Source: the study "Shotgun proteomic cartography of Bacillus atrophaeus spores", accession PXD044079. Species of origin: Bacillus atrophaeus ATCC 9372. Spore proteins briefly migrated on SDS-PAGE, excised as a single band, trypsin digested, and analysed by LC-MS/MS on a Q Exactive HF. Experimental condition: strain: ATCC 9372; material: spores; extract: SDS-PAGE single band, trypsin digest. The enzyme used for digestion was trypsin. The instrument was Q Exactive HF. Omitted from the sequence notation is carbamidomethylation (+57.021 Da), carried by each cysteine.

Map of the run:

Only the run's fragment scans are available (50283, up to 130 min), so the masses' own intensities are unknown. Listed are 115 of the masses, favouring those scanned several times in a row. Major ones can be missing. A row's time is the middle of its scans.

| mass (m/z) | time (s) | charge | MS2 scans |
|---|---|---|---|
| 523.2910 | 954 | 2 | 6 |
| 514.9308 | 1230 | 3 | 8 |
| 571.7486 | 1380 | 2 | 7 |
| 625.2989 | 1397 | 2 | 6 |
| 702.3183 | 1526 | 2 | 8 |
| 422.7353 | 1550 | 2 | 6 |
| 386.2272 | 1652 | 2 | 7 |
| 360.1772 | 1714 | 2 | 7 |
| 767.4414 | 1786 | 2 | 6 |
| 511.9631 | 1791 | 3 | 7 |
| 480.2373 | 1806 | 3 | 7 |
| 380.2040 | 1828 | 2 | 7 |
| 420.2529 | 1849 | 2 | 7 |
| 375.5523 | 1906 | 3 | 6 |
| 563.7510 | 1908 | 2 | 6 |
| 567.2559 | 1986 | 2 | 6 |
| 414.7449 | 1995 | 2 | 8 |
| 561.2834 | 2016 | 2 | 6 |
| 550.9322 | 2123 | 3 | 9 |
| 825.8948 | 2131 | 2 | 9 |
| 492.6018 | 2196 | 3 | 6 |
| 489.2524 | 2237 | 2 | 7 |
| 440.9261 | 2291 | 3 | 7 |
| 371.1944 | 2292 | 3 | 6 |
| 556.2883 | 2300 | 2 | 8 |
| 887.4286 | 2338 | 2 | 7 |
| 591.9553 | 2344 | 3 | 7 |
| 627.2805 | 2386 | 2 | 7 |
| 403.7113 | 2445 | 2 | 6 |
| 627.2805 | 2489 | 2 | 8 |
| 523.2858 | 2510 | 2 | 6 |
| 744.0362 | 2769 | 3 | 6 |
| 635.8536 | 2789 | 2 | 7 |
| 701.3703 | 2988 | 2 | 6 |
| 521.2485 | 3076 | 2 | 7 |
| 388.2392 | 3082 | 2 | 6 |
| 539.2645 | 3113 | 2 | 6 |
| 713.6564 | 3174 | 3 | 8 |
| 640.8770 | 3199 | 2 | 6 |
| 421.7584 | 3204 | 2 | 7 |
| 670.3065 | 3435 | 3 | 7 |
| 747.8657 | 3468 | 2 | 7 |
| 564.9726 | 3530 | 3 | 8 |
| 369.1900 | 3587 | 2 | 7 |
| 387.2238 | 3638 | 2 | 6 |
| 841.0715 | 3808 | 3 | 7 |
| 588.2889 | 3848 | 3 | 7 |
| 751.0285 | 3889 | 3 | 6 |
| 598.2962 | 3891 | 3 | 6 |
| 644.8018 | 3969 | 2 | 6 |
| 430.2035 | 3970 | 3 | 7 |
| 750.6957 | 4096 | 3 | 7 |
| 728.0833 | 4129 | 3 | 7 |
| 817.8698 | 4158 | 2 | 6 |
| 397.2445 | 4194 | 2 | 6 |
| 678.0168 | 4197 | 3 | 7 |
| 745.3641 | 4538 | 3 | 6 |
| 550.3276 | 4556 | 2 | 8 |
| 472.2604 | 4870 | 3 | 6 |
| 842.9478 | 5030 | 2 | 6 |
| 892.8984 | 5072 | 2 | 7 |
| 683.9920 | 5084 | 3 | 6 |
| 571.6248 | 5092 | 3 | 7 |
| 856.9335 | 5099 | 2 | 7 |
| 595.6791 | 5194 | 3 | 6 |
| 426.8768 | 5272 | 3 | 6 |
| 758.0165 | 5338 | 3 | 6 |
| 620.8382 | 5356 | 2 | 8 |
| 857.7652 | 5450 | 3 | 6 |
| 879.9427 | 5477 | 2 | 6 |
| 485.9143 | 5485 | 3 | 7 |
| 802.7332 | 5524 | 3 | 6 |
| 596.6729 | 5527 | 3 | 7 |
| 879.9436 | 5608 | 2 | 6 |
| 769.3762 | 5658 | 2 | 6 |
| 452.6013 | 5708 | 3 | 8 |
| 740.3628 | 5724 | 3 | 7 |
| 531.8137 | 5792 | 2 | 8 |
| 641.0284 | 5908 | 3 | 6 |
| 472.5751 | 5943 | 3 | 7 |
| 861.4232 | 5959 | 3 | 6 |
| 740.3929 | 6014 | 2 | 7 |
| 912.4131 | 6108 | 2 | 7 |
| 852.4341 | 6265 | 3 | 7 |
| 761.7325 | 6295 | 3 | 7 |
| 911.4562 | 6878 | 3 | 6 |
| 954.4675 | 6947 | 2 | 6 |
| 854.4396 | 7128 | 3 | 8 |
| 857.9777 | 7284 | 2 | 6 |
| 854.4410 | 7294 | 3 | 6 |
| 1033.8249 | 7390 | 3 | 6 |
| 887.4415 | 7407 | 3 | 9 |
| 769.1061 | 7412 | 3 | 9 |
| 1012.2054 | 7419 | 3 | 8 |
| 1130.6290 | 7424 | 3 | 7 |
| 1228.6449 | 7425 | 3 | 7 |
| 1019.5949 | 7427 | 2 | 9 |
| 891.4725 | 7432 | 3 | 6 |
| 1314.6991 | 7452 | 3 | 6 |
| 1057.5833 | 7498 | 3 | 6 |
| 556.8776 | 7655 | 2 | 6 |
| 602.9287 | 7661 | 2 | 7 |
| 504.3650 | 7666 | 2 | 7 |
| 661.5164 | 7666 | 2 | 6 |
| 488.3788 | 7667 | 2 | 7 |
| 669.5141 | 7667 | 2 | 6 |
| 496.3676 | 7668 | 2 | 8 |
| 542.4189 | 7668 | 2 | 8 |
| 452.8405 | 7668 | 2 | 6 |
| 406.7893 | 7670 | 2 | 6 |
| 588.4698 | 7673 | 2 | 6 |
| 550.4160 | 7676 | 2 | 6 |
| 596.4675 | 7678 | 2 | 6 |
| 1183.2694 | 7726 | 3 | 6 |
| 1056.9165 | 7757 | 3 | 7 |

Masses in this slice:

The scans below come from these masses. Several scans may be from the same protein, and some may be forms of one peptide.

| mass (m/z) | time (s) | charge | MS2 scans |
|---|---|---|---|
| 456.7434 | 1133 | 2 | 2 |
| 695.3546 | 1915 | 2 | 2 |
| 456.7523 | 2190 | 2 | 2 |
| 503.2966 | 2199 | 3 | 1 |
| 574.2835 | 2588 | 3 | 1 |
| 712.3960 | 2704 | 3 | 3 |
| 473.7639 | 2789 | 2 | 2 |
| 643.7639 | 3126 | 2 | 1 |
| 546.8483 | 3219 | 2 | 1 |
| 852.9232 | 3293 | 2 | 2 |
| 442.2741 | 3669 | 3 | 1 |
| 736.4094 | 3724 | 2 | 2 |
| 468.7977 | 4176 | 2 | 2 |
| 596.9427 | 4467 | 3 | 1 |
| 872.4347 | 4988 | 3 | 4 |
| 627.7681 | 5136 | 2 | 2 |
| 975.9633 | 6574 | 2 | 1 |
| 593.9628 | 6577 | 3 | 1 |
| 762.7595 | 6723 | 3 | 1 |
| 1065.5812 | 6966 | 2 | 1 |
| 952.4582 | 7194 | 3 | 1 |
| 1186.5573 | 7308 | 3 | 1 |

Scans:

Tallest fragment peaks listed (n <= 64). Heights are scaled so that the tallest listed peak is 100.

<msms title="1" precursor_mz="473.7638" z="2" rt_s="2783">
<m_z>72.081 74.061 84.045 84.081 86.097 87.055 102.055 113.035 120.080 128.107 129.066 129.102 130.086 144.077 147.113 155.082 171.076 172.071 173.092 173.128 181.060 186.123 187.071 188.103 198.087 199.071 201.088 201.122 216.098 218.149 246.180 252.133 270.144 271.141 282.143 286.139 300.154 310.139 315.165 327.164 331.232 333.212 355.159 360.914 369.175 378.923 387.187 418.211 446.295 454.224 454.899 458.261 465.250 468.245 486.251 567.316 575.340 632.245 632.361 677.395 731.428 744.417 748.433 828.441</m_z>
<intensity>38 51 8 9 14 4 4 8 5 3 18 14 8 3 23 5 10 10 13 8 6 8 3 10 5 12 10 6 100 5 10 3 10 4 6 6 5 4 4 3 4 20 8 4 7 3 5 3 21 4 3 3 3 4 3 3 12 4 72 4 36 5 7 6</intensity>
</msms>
Candidate: TNVGELSVK
Confidence in the match: firm, 99%
From: Lysine--tRNA ligase (lysS, A0ABN3ZEX4)
Fragment matches: imm. V at 72.081, a1 at 74.061, imm. E-H2O at 84.045, imm. K-NH3 at 84.081, imm. L/I at 86.097, imm. N at 87.055, imm. E at 102.055, y1-H2O at 129.102, y1-NH3 at 130.086, y1 at 147.113, LS-CO internal at 173.128, GE internal at 187.071, a2 at 188.103, b2-H2O at 198.087, b2-NH3 at 199.071, LS internal at 201.122, b2 at 216.098, y2 at 246.180, NVG internal at 271.141, GEL-H2O internal at 282.143, VGE internal at 286.139, GEL internal at 300.154, b3 at 315.165, y3 at 333.212, b4-NH3 at 355.159, GELS internal at 387.187, y4 at 446.295, precursor-NH3²⁺ at 465.250, y5 at 575.340, y6 at 632.361, y7 at 731.428, y8-NH3 at 828.441

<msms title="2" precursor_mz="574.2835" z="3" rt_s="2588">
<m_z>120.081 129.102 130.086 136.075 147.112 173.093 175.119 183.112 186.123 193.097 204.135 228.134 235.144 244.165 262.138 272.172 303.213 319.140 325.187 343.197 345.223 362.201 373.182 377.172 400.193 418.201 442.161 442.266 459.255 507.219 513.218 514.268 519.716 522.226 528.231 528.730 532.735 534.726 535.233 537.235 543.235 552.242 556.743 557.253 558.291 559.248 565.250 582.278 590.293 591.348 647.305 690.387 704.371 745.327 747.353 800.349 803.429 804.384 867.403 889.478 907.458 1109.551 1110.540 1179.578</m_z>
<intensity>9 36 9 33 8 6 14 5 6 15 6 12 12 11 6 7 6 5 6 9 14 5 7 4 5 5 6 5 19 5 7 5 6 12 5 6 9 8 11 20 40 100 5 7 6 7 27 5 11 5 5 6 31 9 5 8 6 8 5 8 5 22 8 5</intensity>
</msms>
Candidate: INAENPSKNFM(ox)PSAGK
Confidence in the match: firm, 99%
From: Biotin carboxylase (BATR1942_10485, A0ABN3ZAQ7)
Fragment matches: imm. F at 120.081, y1-H2O at 129.102, y1-NH3 at 130.086, y1 at 147.112, y4-NH3²⁺ at 173.093, y2-H2O at 186.123, y2 at 204.135, b2 at 228.134, y4 at 362.201, y5 at 459.255, y11-CH4SO²⁺ at 558.291, y11²⁺ at 590.293, y12²⁺ at 647.305, y14²⁺ at 747.353, y15²⁺ at 804.384, y8 at 867.403, y11 at 1179.578

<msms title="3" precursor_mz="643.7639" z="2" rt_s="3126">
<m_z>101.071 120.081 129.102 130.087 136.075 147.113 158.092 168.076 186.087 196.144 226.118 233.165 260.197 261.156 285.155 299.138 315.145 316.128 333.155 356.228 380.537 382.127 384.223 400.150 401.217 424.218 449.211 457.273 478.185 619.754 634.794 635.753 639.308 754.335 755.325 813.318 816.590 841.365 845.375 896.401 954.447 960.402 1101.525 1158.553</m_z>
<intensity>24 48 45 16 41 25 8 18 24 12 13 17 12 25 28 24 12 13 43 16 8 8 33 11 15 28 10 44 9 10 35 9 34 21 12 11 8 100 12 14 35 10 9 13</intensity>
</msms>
Candidate: YYFM(ox)EM(ox)NTR
Confidence in the match: good, 90%
From: Biotin carboxylase (BATR1942_10485, A0ABN3ZAQ7)
Fragment matches: imm. F at 120.081, imm. Y at 136.075, y1-NH3 at 158.092, a2 at 299.138, y6 at 813.318, y7 at 960.402

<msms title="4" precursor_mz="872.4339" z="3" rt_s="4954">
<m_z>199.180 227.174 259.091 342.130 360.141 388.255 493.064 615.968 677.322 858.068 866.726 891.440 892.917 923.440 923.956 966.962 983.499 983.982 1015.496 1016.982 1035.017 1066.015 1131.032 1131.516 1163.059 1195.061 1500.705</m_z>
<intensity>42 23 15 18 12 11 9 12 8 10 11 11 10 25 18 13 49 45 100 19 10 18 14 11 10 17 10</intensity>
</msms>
Candidate: LLEETPSPALDSEIREQM(ox)GDAAVK
Confidence in the match: good, 90%
From: Biotin carboxylase (BATR1942_10485, A0ABN3ZAQ7)
Fragment matches: a2 at 199.180, b2 at 227.174, EE internal at 259.091, EET-H2O internal at 342.130, EET internal at 360.141, y4 at 388.255, y17²⁺ at 923.440, y18²⁺ at 966.962, y19-CH4SO²⁺ at 983.499, y19²⁺ at 1015.496, y20²⁺ at 1066.015, y22-CH4SO²⁺ at 1163.059, y22²⁺ at 1195.061

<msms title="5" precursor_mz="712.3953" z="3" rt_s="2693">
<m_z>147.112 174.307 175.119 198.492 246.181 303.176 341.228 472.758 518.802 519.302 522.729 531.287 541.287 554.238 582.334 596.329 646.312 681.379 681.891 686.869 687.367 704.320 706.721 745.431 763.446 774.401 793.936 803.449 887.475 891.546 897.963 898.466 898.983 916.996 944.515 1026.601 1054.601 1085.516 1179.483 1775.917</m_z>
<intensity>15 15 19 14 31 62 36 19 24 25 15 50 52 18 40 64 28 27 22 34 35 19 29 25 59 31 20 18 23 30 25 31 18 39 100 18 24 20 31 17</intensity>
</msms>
Candidate: ALRPLPDKYHGLKDVEQR
Confidence in the match: firm, 99%
From: Lysine--tRNA ligase (lysS, A0ABN3ZEX4)
Fragment matches: y1 at 175.119, y2 at 303.176, b3 at 341.228, y8²⁺ at 472.758, b9-H2O²⁺ at 518.802, b9-NH3²⁺ at 519.302, y4 at 531.287, y9²⁺ at 541.287, b10²⁺ at 596.329, y5 at 646.312, b12²⁺ at 681.379, y11²⁺ at 686.869, y11²⁺ M+1 at 687.367, precursor-NH3³⁺ at 706.721, b13²⁺ at 745.431, b7 at 763.446, y6 at 774.401, b14-H2O²⁺ at 793.936, y7 at 887.475, b8 at 891.546, y15²⁺ at 897.963, y15²⁺ M+1 at 898.466, b16²⁺ at 916.996, y8 at 944.515, a9 at 1026.601, b9 at 1054.601

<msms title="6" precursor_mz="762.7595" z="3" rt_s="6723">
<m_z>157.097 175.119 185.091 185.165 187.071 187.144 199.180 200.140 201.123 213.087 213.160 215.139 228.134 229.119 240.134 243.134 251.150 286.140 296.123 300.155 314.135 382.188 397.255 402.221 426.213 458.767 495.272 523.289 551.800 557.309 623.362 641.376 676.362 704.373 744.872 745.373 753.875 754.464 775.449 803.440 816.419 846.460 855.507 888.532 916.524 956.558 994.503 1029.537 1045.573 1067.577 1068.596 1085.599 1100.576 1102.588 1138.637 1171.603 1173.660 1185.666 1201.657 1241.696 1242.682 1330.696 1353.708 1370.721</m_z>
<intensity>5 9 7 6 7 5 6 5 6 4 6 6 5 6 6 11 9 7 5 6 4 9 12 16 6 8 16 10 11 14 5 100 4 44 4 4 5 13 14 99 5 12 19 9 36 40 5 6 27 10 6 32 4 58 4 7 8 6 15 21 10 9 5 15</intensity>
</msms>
Candidate: RALSEFVIEGVETTIPFHLK
Confidence in the match: good, 90%
From: Biotin carboxylase (BATR1942_10485, A0ABN3ZAQ7)
Fragment matches: GV internal at 157.097, VI-CO internal at 185.165, EG internal at 187.071, TI-CO internal at 187.144, LS internal at 201.123, VI internal at 213.160, TI internal at 215.139, VE internal at 229.119, IE internal at 243.134, HL internal at 251.150, EGV internal at 286.140, IEG internal at 300.155, PFH internal at 382.188, y3 at 397.255, b7²⁺ at 402.221, b8²⁺ at 458.767, IPFH internal at 495.272, b9²⁺ at 523.289, b10²⁺ at 551.800, b5 at 557.309, y5 at 641.376, b6 at 704.373, y6 at 754.464, a7 at 775.449, b7 at 803.440, y7 at 855.507, a8 at 888.532, b8 at 916.524, y8 at 956.558, b9 at 1045.573, y9-H2O at 1067.577, y9 at 1085.599, b10 at 1102.588, a11 at 1173.660, b11 at 1201.657, y11 at 1241.696, b12 at 1330.696, y12-NH3 at 1353.708, y12 at 1370.721

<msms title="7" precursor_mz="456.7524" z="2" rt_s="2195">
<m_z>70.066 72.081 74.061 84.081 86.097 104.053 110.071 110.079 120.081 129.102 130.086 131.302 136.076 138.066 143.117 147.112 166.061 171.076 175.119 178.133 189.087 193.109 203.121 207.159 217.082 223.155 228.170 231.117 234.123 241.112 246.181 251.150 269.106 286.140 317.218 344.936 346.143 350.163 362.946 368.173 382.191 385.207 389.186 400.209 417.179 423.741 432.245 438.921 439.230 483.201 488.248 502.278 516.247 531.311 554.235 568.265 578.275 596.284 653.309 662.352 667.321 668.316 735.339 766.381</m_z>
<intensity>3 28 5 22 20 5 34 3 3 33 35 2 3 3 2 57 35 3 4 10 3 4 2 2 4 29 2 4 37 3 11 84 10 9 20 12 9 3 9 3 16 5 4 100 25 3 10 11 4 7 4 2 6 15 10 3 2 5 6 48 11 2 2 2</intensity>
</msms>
Candidate: LHMVDAVK
Confidence in the match: firm, 99%
From: Lysine--tRNA ligase (lysS, A0ABN3ZEX4)
Fragment matches: imm. V at 72.081, imm. K-NH3 at 84.081, imm. L/I at 86.097, imm. M at 104.053, imm. H at 110.071, y1-H2O at 129.102, y1-NH3 at 130.086, y1 at 147.112, MV-CO internal at 203.121, a2 at 223.155, y2-H2O at 228.170, MV internal at 231.117, HM-CO internal at 241.112, y2 at 246.181, b2 at 251.150, HM internal at 269.106, VDA internal at 286.140, y3 at 317.218, MVD internal at 346.143, HMV internal at 368.173, b3 at 382.191, VDAV internal at 385.207, y7²⁺ at 400.209, MVDA internal at 417.179, y4 at 432.245, HMVD internal at 483.201, y5 at 531.311, b5-H2O at 578.275, b5 at 596.284, y6 at 662.352, b6 at 667.321

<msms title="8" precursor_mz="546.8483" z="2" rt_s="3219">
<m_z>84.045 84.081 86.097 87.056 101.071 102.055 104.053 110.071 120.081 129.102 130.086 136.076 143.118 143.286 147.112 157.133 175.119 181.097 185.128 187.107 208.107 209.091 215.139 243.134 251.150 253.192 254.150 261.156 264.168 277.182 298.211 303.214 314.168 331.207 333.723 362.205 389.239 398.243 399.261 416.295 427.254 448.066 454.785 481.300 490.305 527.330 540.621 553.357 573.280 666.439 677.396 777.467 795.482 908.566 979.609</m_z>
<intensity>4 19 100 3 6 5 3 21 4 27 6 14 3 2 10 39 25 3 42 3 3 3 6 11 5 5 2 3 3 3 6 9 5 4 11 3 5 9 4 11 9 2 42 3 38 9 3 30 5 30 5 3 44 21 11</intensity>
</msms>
Candidate: IAIELHLKR
Confidence in the match: firm, 99%
From: Lysine--tRNA ligase (lysS, A0ABN3ZEX4)
Fragment matches: imm. E-H2O at 84.045, imm. K-NH3 at 84.081, imm. L/I at 86.097, imm. E at 102.055, imm. H at 110.071, a2 at 157.133, y1 at 175.119, b2 at 185.128, IE-CO internal at 215.139, IE internal at 243.134, LH internal at 251.150, y4²⁺ at 277.182, b3 at 298.211, y2 at 303.214, AIE internal at 314.168, y5²⁺ at 333.723, y6-H2O²⁺ at 389.239, y6²⁺ at 398.243, a4 at 399.261, y3 at 416.295, b4 at 427.254, y7²⁺ at 454.785, y8-H2O²⁺ at 481.300, y8²⁺ at 490.305, y4 at 553.357, y5 at 666.439, b6 at 677.396, y6-H2O at 777.467, y6 at 795.482, y7 at 908.566, y8 at 979.609

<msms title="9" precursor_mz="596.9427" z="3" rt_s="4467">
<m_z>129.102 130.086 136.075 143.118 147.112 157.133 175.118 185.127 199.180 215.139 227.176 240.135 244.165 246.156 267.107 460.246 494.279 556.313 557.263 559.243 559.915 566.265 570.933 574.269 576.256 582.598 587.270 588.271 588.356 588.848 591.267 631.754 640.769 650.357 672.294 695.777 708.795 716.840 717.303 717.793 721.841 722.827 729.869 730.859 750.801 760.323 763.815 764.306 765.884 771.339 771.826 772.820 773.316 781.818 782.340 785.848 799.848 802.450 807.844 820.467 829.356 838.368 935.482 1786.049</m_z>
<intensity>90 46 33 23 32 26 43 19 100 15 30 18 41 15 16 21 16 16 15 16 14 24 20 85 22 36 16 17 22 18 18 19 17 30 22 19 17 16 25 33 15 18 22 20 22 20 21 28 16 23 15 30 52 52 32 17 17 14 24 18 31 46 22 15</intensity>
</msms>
Candidate: LLEHETFVSGEFNTK, carrying a calcium ion in place of two protons (+37.947 Da) at an undetermined site
Confidence in the match: good, 90%
From: Biotin carboxylase (BATR1942_10485, A0ABN3ZAQ7)
Fragment matches: y1-H2O at 129.102, y1-NH3 at 130.086, y1 at 147.112, a2 at 199.180, b2 at 227.176, y14³⁺ at 559.243, b10²⁺ at 576.256, precursor-NH3³⁺ at 591.267, b11²⁺ at 640.769, y12-NH3²⁺ at 708.795, y12²⁺ at 717.303, b13²⁺ at 771.339, y13-H2O²⁺ at 772.820, y13-NH3²⁺ at 773.316, y13²⁺ at 781.818, y14-H2O²⁺ at 829.356, y14²⁺ at 838.368

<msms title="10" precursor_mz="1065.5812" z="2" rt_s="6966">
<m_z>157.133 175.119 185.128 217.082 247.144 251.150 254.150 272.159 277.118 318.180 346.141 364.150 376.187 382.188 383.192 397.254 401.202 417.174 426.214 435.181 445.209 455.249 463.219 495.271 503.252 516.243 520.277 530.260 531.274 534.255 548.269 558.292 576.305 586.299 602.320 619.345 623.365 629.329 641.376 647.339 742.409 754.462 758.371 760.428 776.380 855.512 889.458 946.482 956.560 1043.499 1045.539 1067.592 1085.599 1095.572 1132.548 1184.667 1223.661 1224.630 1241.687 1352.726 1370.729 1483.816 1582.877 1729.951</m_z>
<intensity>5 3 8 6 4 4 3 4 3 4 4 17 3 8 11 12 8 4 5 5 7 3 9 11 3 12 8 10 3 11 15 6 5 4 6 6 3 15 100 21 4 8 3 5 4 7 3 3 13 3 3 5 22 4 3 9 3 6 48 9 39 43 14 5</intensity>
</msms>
Compared with scan 6, this peptide measures about 156.11 Da lighter. Recurring here: scan 6's y3, y5, y6, y7, y8, y9, y11 and y12. Moved by the same mass: scan 6's b5 to 401.202 (b4 here), b6 to 548.269 (b5 here), b7 to 647.339 (b6 here), b8 to 760.428 (b7 here), b9 to 889.458 (b8 here).
Candidate: ALSEFVIEGVETTIPFHLK
Confidence in the match: firm, 99%
From: Biotin carboxylase (BATR1942_10485, A0ABN3ZAQ7)
Fragment matches: a2 at 157.133, b2 at 185.128, SE internal at 217.082, FV internal at 247.144, HL internal at 251.150, b3-H2O at 254.150, b3 at 272.159, EF internal at 277.118, SEF-H2O internal at 346.141, SEF internal at 364.150, EFV internal at 376.187, PFH internal at 382.188, b4-H2O at 383.192, y3 at 397.254, b4 at 401.202, SEFV internal at 463.219, IPFH internal at 495.271, a5 at 520.277, b5-H2O at 530.260, b5 at 548.269, a6 at 619.345, b6-H2O at 629.329, y5 at 641.376, b6 at 647.339, y13²⁺ at 742.409, y6 at 754.462, b7 at 760.428, y7 at 855.512, b8 at 889.458, b9 at 946.482, y8 at 956.560, y9-H2O at 1067.592, y9 at 1085.599, y10 at 1184.667, y11-H2O at 1223.661, y11 at 1241.687, y12-H2O at 1352.726, y12 at 1370.729, y13 at 1483.816, y14 at 1582.877, y15 at 1729.951

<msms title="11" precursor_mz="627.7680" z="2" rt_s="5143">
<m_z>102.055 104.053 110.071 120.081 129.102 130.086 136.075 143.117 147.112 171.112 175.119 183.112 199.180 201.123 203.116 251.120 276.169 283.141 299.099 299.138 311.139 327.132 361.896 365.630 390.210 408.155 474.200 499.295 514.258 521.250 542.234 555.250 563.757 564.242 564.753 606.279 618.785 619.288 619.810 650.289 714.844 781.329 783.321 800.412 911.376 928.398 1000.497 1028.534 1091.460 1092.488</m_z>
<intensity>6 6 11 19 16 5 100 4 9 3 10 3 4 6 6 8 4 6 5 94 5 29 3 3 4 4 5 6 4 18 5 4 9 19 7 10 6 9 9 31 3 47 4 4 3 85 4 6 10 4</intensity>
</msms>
Candidate: YYFMEMNTR
Confidence in the match: firm, 99%
From: Biotin carboxylase (BATR1942_10485, A0ABN3ZAQ7)
Fragment matches: imm. E at 102.055, imm. M at 104.053, imm. F at 120.081, imm. Y at 136.075, y1 at 175.119, YF-CO internal at 283.141, a2 at 299.138, YF internal at 311.139, b2 at 327.132, y3 at 390.210, FME internal at 408.155, b3 at 474.200, y4 at 521.250, y5 at 650.289, y6 at 781.329, y7-NH3 at 911.376, y7 at 928.398, y8 at 1091.460

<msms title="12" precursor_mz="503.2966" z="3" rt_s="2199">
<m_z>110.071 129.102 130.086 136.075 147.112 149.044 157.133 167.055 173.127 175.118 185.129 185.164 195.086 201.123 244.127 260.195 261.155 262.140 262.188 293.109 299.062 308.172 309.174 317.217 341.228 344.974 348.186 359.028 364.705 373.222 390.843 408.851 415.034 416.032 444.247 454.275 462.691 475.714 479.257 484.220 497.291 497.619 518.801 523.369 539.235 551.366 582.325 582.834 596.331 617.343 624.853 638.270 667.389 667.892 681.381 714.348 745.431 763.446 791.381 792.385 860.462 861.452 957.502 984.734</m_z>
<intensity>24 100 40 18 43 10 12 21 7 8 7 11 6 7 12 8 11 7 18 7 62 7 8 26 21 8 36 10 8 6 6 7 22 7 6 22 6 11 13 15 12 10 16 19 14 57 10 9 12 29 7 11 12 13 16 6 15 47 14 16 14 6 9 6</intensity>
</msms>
Against scan 5, this peptide measures about 627.30 Da lighter. The peaks in common include that scan's b3, b7, b10²⁺ and b12²⁺. Moved by the same mass, divided by the ion's charge: that scan's y8 to 317.217 (y3 here), y11²⁺ to 373.222 (y6²⁺ here).
Candidate: ALRPLPDKYHGLK
Confidence in the match: firm, 99%
From: Lysine--tRNA ligase (lysS, A0ABN3ZEX4)
Fragment matches: imm. H at 110.071, y1-H2O at 129.102, y1-NH3 at 130.086, imm. Y at 136.075, y1 at 147.112, a2 at 157.133, b2 at 185.129, HG internal at 195.086, DK internal at 244.127, y2 at 260.195, HGL internal at 308.172, y5²⁺ at 309.174, y3 at 317.217, b3 at 341.228, y6-NH3²⁺ at 364.705, y6²⁺ at 373.222, y4 at 454.275, y8²⁺ at 479.257, precursor-H2O³⁺ at 497.291, precursor-NH3³⁺ at 497.619, b9-H2O²⁺ at 518.801, a5 at 523.369, b5 at 551.366, b10²⁺ at 596.331, y5 at 617.343, b11²⁺ at 624.853, b12²⁺ at 681.381, y6 at 745.431, b7 at 763.446, y7 at 860.462, y8 at 957.502

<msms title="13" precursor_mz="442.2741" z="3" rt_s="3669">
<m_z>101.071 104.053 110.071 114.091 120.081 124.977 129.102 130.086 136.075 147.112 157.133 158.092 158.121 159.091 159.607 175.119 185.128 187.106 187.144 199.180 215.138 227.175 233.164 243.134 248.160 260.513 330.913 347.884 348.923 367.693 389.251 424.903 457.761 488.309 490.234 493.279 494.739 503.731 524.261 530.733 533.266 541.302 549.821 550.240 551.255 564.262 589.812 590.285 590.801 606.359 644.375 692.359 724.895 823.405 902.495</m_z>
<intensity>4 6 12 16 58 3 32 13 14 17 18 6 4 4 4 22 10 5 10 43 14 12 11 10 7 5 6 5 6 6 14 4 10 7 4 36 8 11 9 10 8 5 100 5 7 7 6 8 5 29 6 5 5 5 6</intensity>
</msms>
Candidate: LLIANRGEIAVR
Confidence in the match: firm, 99%
From: Biotin carboxylase (BATR1942_10485, A0ABN3ZAQ7)
Fragment matches: y1-NH3 at 158.092, y1 at 175.119, a2 at 199.180, b2 at 227.175, y8²⁺ at 457.761, y9²⁺ at 493.279, y10-NH3²⁺ at 541.302, y10²⁺ at 549.821, y11²⁺ at 606.359, y6 at 644.375

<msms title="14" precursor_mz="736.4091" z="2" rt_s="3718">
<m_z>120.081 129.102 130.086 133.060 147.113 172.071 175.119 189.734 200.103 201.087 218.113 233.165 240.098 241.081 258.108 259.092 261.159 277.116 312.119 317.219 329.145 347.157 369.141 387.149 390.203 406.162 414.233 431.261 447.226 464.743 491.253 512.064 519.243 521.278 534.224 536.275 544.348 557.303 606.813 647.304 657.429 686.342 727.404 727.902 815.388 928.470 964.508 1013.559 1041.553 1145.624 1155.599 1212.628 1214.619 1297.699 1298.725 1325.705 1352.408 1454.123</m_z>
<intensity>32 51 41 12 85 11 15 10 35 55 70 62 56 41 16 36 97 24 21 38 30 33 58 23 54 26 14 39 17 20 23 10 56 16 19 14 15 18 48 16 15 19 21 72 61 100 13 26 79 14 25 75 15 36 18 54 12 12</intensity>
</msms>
Candidate: VARTEEELINGIK
Confidence in the match: firm, 99%
From: Biotin carboxylase (BATR1942_10485, A0ABN3ZAQ7)
Fragment matches: y1-H2O at 129.102, y1-NH3 at 130.086, y1 at 147.113, NG internal at 172.071, EE-H2O internal at 241.081, EE internal at 259.092, y3 at 317.219, y4-NH3 at 414.233, y4 at 431.261, b8²⁺ at 464.743, b9²⁺ at 521.278, y5 at 544.348, b5 at 557.303, b11²⁺ at 606.813, y6 at 657.429, b6 at 686.342, precursor-H2O²⁺ at 727.404, precursor-NH3²⁺ at 727.902, b7 at 815.388, b8 at 928.470, a9 at 1013.559, b9 at 1041.553, b10 at 1155.599, b11 at 1212.628, b12 at 1325.705

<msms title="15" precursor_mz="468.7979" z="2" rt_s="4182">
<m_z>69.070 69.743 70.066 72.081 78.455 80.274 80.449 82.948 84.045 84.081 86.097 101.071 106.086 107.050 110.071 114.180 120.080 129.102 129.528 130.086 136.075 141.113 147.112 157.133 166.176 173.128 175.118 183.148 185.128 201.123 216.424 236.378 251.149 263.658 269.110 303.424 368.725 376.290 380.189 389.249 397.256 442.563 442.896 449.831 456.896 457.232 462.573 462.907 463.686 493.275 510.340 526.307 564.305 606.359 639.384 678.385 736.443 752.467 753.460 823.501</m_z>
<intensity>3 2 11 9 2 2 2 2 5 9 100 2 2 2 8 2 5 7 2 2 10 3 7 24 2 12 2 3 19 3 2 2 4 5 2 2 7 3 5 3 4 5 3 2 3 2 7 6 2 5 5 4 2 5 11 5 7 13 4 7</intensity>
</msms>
Compared with scan 8, the neutral mass is about 156.10 Da lighter. Recurring here: that scan's b2. Shifted by that mass: that scan's y2 to 147.112 (y1 here), y4 to 397.256 (y3 here), y5 to 510.340 (y4 here), y6 to 639.384 (y5 here), y7 to 752.467 (y6 here).
Candidate: IAIELHLK
Confidence in the match: firm, 99%
From: Lysine--tRNA ligase (lysS, A0ABN3ZEX4)
Fragment matches: imm. E-H2O at 84.045, imm. K-NH3 at 84.081, imm. L/I at 86.097, imm. H at 110.071, y1-H2O at 129.102, y1-NH3 at 130.086, y1 at 147.112, a2 at 157.133, b2 at 185.128, LH internal at 251.149, y3 at 397.256, IELH internal at 493.275, y4 at 510.340, y5 at 639.384, y6 at 752.467, y7 at 823.501

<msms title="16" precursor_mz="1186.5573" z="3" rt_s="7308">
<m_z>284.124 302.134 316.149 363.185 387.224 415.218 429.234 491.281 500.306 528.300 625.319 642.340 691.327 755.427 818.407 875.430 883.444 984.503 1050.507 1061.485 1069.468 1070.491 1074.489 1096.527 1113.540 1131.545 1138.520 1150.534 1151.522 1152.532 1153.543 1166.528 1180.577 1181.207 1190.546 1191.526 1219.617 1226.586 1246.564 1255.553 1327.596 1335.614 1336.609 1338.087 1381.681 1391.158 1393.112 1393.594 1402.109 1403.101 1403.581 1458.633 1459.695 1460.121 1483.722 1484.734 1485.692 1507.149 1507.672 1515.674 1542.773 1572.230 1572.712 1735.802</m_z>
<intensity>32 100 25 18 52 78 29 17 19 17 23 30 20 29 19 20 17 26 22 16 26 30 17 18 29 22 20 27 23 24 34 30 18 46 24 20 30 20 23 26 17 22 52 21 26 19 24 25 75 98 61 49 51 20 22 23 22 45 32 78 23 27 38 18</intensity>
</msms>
Candidate: none found

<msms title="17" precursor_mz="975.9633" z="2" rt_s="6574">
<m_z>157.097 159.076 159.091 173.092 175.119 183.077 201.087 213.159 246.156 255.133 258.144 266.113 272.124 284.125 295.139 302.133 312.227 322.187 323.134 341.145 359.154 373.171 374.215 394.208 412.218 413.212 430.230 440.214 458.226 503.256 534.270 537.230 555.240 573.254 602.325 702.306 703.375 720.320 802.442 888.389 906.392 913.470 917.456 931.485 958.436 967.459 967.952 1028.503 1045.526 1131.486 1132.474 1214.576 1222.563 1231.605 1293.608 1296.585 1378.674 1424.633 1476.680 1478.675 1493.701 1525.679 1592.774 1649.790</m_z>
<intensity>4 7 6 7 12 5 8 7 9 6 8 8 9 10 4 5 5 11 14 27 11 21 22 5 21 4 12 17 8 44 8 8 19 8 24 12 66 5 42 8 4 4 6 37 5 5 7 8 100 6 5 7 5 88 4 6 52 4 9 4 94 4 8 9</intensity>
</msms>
Candidate: EATGVDFWNEVTVEQAR
Confidence in the match: firm, 99%
From: Lysine--tRNA ligase (lysS, A0ABN3ZEX4)
Fragment matches: GV internal at 157.097, TG internal at 159.076, imm. W at 159.091, a2 at 173.092, y1 at 175.119, b2-H2O at 183.077, b2 at 201.087, y2 at 246.156, TGV internal at 258.144, GVD internal at 272.124, b3-H2O at 284.125, b3 at 302.133, b4-H2O at 341.145, b4 at 359.154, TGVD internal at 373.171, y3 at 374.215, a5 at 430.230, b5-H2O at 440.214, b5 at 458.226, y4 at 503.256, b6-H2O at 555.240, b6 at 573.254, y5 at 602.325, b7-H2O at 702.306, y6 at 703.375, b7 at 720.320, y7 at 802.442, b8-H2O at 888.389, b8 at 906.392, y8-H2O at 913.470, y8 at 931.485, y9-NH3 at 1028.503, y9 at 1045.526, y10-NH3 at 1214.576, y10 at 1231.605, y11 at 1378.674, y12-NH3 at 1476.680, y12 at 1493.701, y13 at 1592.774, y14 at 1649.790

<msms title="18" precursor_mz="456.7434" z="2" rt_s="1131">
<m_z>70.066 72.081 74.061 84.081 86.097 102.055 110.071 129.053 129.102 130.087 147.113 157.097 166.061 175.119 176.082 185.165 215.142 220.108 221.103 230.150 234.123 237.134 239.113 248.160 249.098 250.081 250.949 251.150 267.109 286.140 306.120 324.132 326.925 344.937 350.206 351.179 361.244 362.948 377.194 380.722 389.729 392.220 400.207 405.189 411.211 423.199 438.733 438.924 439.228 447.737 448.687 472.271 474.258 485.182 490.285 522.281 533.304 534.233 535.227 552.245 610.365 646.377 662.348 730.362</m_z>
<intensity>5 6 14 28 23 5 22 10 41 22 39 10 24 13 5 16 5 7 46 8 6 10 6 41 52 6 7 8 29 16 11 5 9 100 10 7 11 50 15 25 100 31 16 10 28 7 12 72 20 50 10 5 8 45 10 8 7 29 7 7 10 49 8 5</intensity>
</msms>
Candidate: EHGVEITK
Confidence in the match: firm, 99%
From: Lysine--tRNA ligase (lysS, A0ABN3ZEX4)
Fragment matches: imm. V at 72.081, imm. T at 74.061, imm. K-NH3 at 84.081, imm. L/I at 86.097, a1 at 102.055, imm. H at 110.071, y1-H2O at 129.102, y1-NH3 at 130.087, y1 at 147.113, y2-H2O at 230.150, y4-NH3²⁺ at 237.134, a2 at 239.113, y2 at 248.160, b2-H2O at 249.098, b2 at 267.109, GVE internal at 286.140, b3-H2O at 306.120, b3 at 324.132, y3 at 361.244, y7²⁺ at 392.220, b4-H2O at 405.189, b4 at 423.199, precursor-H2O²⁺ at 447.737, y4 at 490.285, b5-H2O at 534.233, b5 at 552.245, y6 at 646.377

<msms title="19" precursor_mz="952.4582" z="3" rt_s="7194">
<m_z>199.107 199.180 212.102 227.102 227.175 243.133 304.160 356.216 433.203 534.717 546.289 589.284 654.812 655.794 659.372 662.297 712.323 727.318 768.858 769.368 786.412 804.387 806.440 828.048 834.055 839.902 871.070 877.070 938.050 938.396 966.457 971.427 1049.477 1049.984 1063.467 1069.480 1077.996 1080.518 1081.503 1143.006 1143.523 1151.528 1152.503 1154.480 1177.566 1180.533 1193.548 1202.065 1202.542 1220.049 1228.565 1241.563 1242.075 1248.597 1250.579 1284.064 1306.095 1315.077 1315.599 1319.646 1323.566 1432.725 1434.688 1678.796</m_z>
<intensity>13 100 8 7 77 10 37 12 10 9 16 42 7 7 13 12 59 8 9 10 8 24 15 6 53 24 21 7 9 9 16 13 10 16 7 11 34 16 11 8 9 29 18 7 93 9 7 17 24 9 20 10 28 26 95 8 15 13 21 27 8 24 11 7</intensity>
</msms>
Candidate: unassigned

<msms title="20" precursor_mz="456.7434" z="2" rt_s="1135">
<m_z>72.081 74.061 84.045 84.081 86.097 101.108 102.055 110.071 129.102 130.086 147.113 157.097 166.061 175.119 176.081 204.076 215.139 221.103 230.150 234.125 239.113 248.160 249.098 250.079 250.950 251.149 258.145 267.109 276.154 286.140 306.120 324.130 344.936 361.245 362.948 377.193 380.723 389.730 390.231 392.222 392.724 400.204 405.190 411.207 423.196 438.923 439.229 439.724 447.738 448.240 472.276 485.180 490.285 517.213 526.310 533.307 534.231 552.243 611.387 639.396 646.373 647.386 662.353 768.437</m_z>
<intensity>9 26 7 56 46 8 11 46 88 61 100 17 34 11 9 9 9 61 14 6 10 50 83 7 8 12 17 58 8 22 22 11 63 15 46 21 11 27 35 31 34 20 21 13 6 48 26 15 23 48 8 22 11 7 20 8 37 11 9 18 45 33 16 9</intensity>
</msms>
The same precursor as scan 18 and at about the same time. Shared peaks include that scan's b4, b5, y1, y2, y3, y4, y6 and y7²⁺.
Candidate: EHGVEITK
Confidence in the match: firm, 99%
From: Lysine--tRNA ligase (lysS, A0ABN3ZEX4)
Fragment matches: imm. V at 72.081, imm. T at 74.061, imm. E-H2O at 84.045, imm. K-NH3 at 84.081, imm. L/I at 86.097, imm. K at 101.108, a1 at 102.055, imm. H at 110.071, y1-H2O at 129.102, y1-NH3 at 130.086, y1 at 147.113, GV internal at 157.097, IT internal at 215.139, y2-H2O at 230.150, a2 at 239.113, y2 at 248.160, b2-H2O at 249.098, b2 at 267.109, GVE internal at 286.140, b3-H2O at 306.120, b3 at 324.130, y3 at 361.245, y7²⁺ at 392.222, b4-H2O at 405.190, b4 at 423.196, precursor-H2O²⁺ at 447.738, y4-H2O at 472.276, y4 at 490.285, b5-H2O at 534.231, b5 at 552.243, y6 at 646.373

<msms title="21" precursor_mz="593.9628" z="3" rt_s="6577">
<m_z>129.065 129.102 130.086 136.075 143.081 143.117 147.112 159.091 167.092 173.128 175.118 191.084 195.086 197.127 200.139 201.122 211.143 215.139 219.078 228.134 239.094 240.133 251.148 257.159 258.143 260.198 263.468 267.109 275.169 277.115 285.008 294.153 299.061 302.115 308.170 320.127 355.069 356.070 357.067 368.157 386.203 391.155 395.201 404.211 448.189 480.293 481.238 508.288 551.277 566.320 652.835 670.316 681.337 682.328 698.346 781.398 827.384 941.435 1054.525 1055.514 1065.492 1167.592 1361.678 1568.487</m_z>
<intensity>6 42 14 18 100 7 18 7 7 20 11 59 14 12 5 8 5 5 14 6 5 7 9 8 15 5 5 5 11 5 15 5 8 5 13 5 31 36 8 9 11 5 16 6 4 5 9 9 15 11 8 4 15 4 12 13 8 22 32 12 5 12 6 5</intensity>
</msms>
Candidate: SMTVGHIINEFFEQK
Confidence in the match: firm, 99%
From: Lysine--tRNA ligase (lysS, A0ABN3ZEX4)
Fragment matches: y1-H2O at 129.102, y1-NH3 at 130.086, y1 at 147.112, a2 at 191.084, b2 at 219.078, y2-H2O at 257.159, y2-NH3 at 258.143, y2 at 275.169, VGH internal at 294.153, b3-H2O at 302.115, GHI internal at 308.170, b3 at 320.127, y3-H2O at 386.203, NEF internal at 391.155, TVGH internal at 395.201, y3 at 404.211, y4 at 551.277, y10²⁺ at 652.835, y11²⁺ at 681.337, y5 at 698.346, y13²⁺ at 781.398, y6 at 827.384, y7 at 941.435, y8 at 1054.525, b10-NH3 at 1065.492, y9 at 1167.592, y11 at 1361.678

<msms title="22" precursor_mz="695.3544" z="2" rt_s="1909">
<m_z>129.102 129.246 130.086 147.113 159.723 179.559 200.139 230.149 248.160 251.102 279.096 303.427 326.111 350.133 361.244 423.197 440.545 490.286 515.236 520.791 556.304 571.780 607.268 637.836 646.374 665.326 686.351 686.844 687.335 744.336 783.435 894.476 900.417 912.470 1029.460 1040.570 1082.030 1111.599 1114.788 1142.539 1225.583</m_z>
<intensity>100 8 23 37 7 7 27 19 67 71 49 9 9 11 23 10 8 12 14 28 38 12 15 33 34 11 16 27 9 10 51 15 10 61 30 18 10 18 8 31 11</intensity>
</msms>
Compared with scan 18, this peptide measures about 477.22 Da heavier. The peaks in common include that scan's y1, y2, y3, y4 and y6. Shifted by that mass: scan 18's b2 to 744.336 (b6 here), b4 to 900.417 (b8 here), b5 to 1029.460 (b9 here).
Candidate: DYAKEHGVEITK
Confidence in the match: firm, 99%
From: Lysine--tRNA ligase (lysS, A0ABN3ZEX4)
Fragment matches: y1-H2O at 129.102, y1-NH3 at 130.086, y1 at 147.113, AK internal at 200.139, y2-H2O at 230.149, y2 at 248.160, a2 at 251.102, b2 at 279.096, b3 at 350.133, y3 at 361.244, EHGV internal at 423.197, y4 at 490.286, b9²⁺ at 515.236, y9²⁺ at 520.791, y10²⁺ at 556.304, b10²⁺ at 571.780, b5 at 607.268, y11²⁺ at 637.836, y6 at 646.374, precursor-H2O²⁺ at 686.351, precursor-NH3²⁺ at 686.844, b6 at 744.336, y7 at 783.435, y8-H2O at 894.476, b8 at 900.417, y8 at 912.470, b9 at 1029.460, y9 at 1040.570, y10 at 1111.599, b10 at 1142.539, b11-H2O at 1225.583

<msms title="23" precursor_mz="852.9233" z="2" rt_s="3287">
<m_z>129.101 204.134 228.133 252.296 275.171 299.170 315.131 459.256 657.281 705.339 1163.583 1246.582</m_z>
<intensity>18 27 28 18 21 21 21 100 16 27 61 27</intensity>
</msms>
Against scan 2, this peptide measures about 16.00 Da lighter. The peaks in common include scan 2's b2, y2 and y5. Moved by the same mass: that scan's y11 to 1163.583.
Candidate: INAENPSKNFMPSAGK
Confidence in the match: good, 90%
From: Biotin carboxylase (BATR1942_10485, A0ABN3ZAQ7)
Fragment matches: y1-H2O at 129.101, y2 at 204.134, b2 at 228.133, y3 at 275.171, b3 at 299.170, NAE internal at 315.131, y5 at 459.256, PSKNFM internal at 705.339, y11 at 1163.583, b11 at 1246.582

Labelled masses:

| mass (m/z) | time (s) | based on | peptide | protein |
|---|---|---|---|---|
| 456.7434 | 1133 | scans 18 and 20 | EHGVEITK | lysS |
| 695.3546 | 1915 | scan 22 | DYAKEHGVEITK | lysS |
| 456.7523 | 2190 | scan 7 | LHMVDAVK | lysS |
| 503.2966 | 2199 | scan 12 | ALRPLPDKYHGLK | lysS |
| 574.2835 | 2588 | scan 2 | INAENPSKNFM(ox)PSAGK | Biotin carboxylase (A0ABN3ZAQ7) |
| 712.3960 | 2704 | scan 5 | ALRPLPDKYHGLKDVEQR | lysS |
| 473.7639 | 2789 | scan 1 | TNVGELSVK | lysS |
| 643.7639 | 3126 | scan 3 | YYFM(ox)EM(ox)NTR | Biotin carboxylase (A0ABN3ZAQ7) |
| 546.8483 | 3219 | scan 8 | IAIELHLKR | lysS |
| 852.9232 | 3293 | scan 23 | INAENPSKNFMPSAGK | Biotin carboxylase (A0ABN3ZAQ7) |
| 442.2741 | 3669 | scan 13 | LLIANRGEIAVR | Biotin carboxylase (A0ABN3ZAQ7) |
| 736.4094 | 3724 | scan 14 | VARTEEELINGIK | Biotin carboxylase (A0ABN3ZAQ7) |
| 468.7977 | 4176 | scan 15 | IAIELHLK | lysS |
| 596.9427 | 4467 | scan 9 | LLEHETFVSGEFNTK, carrying a calcium ion in place of two protons (+37.947 Da) at an undetermined site | Biotin carboxylase (A0ABN3ZAQ7) |
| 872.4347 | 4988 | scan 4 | LLEETPSPALDSEIREQM(ox)GDAAVK | Biotin carboxylase (A0ABN3ZAQ7) |
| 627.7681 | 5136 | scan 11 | YYFMEMNTR | Biotin carboxylase (A0ABN3ZAQ7) |
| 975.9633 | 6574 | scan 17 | EATGVDFWNEVTVEQAR | lysS |
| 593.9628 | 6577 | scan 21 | SMTVGHIINEFFEQK | lysS |
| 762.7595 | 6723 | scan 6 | RALSEFVIEGVETTIPFHLK | Biotin carboxylase (A0ABN3ZAQ7) |
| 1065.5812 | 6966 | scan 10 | ALSEFVIEGVETTIPFHLK | Biotin carboxylase (A0ABN3ZAQ7) |
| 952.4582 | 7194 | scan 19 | not assigned | - |
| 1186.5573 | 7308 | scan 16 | not assigned | - |

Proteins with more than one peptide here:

- Scans 1, 5, 7, 8, 12, 15, 17, 18, 20, 21 and 22: 10 peptides of Lysine--tRNA ligase (lysS, A0ABN3ZEX4). These scans cover residues 127-135, 145-162, 234-242 and 323-374 of its 499 residues.
- Scans 2, 3, 4, 6, 9, 10, 11, 13, 14 and 23: 8 peptides of Biotin carboxylase (BATR1942_10485, A0ABN3ZAQ7). These scans cover residues 5-16, 170-182, 238-261, 285-293, 340-355 and 406-440 of its 450 residues.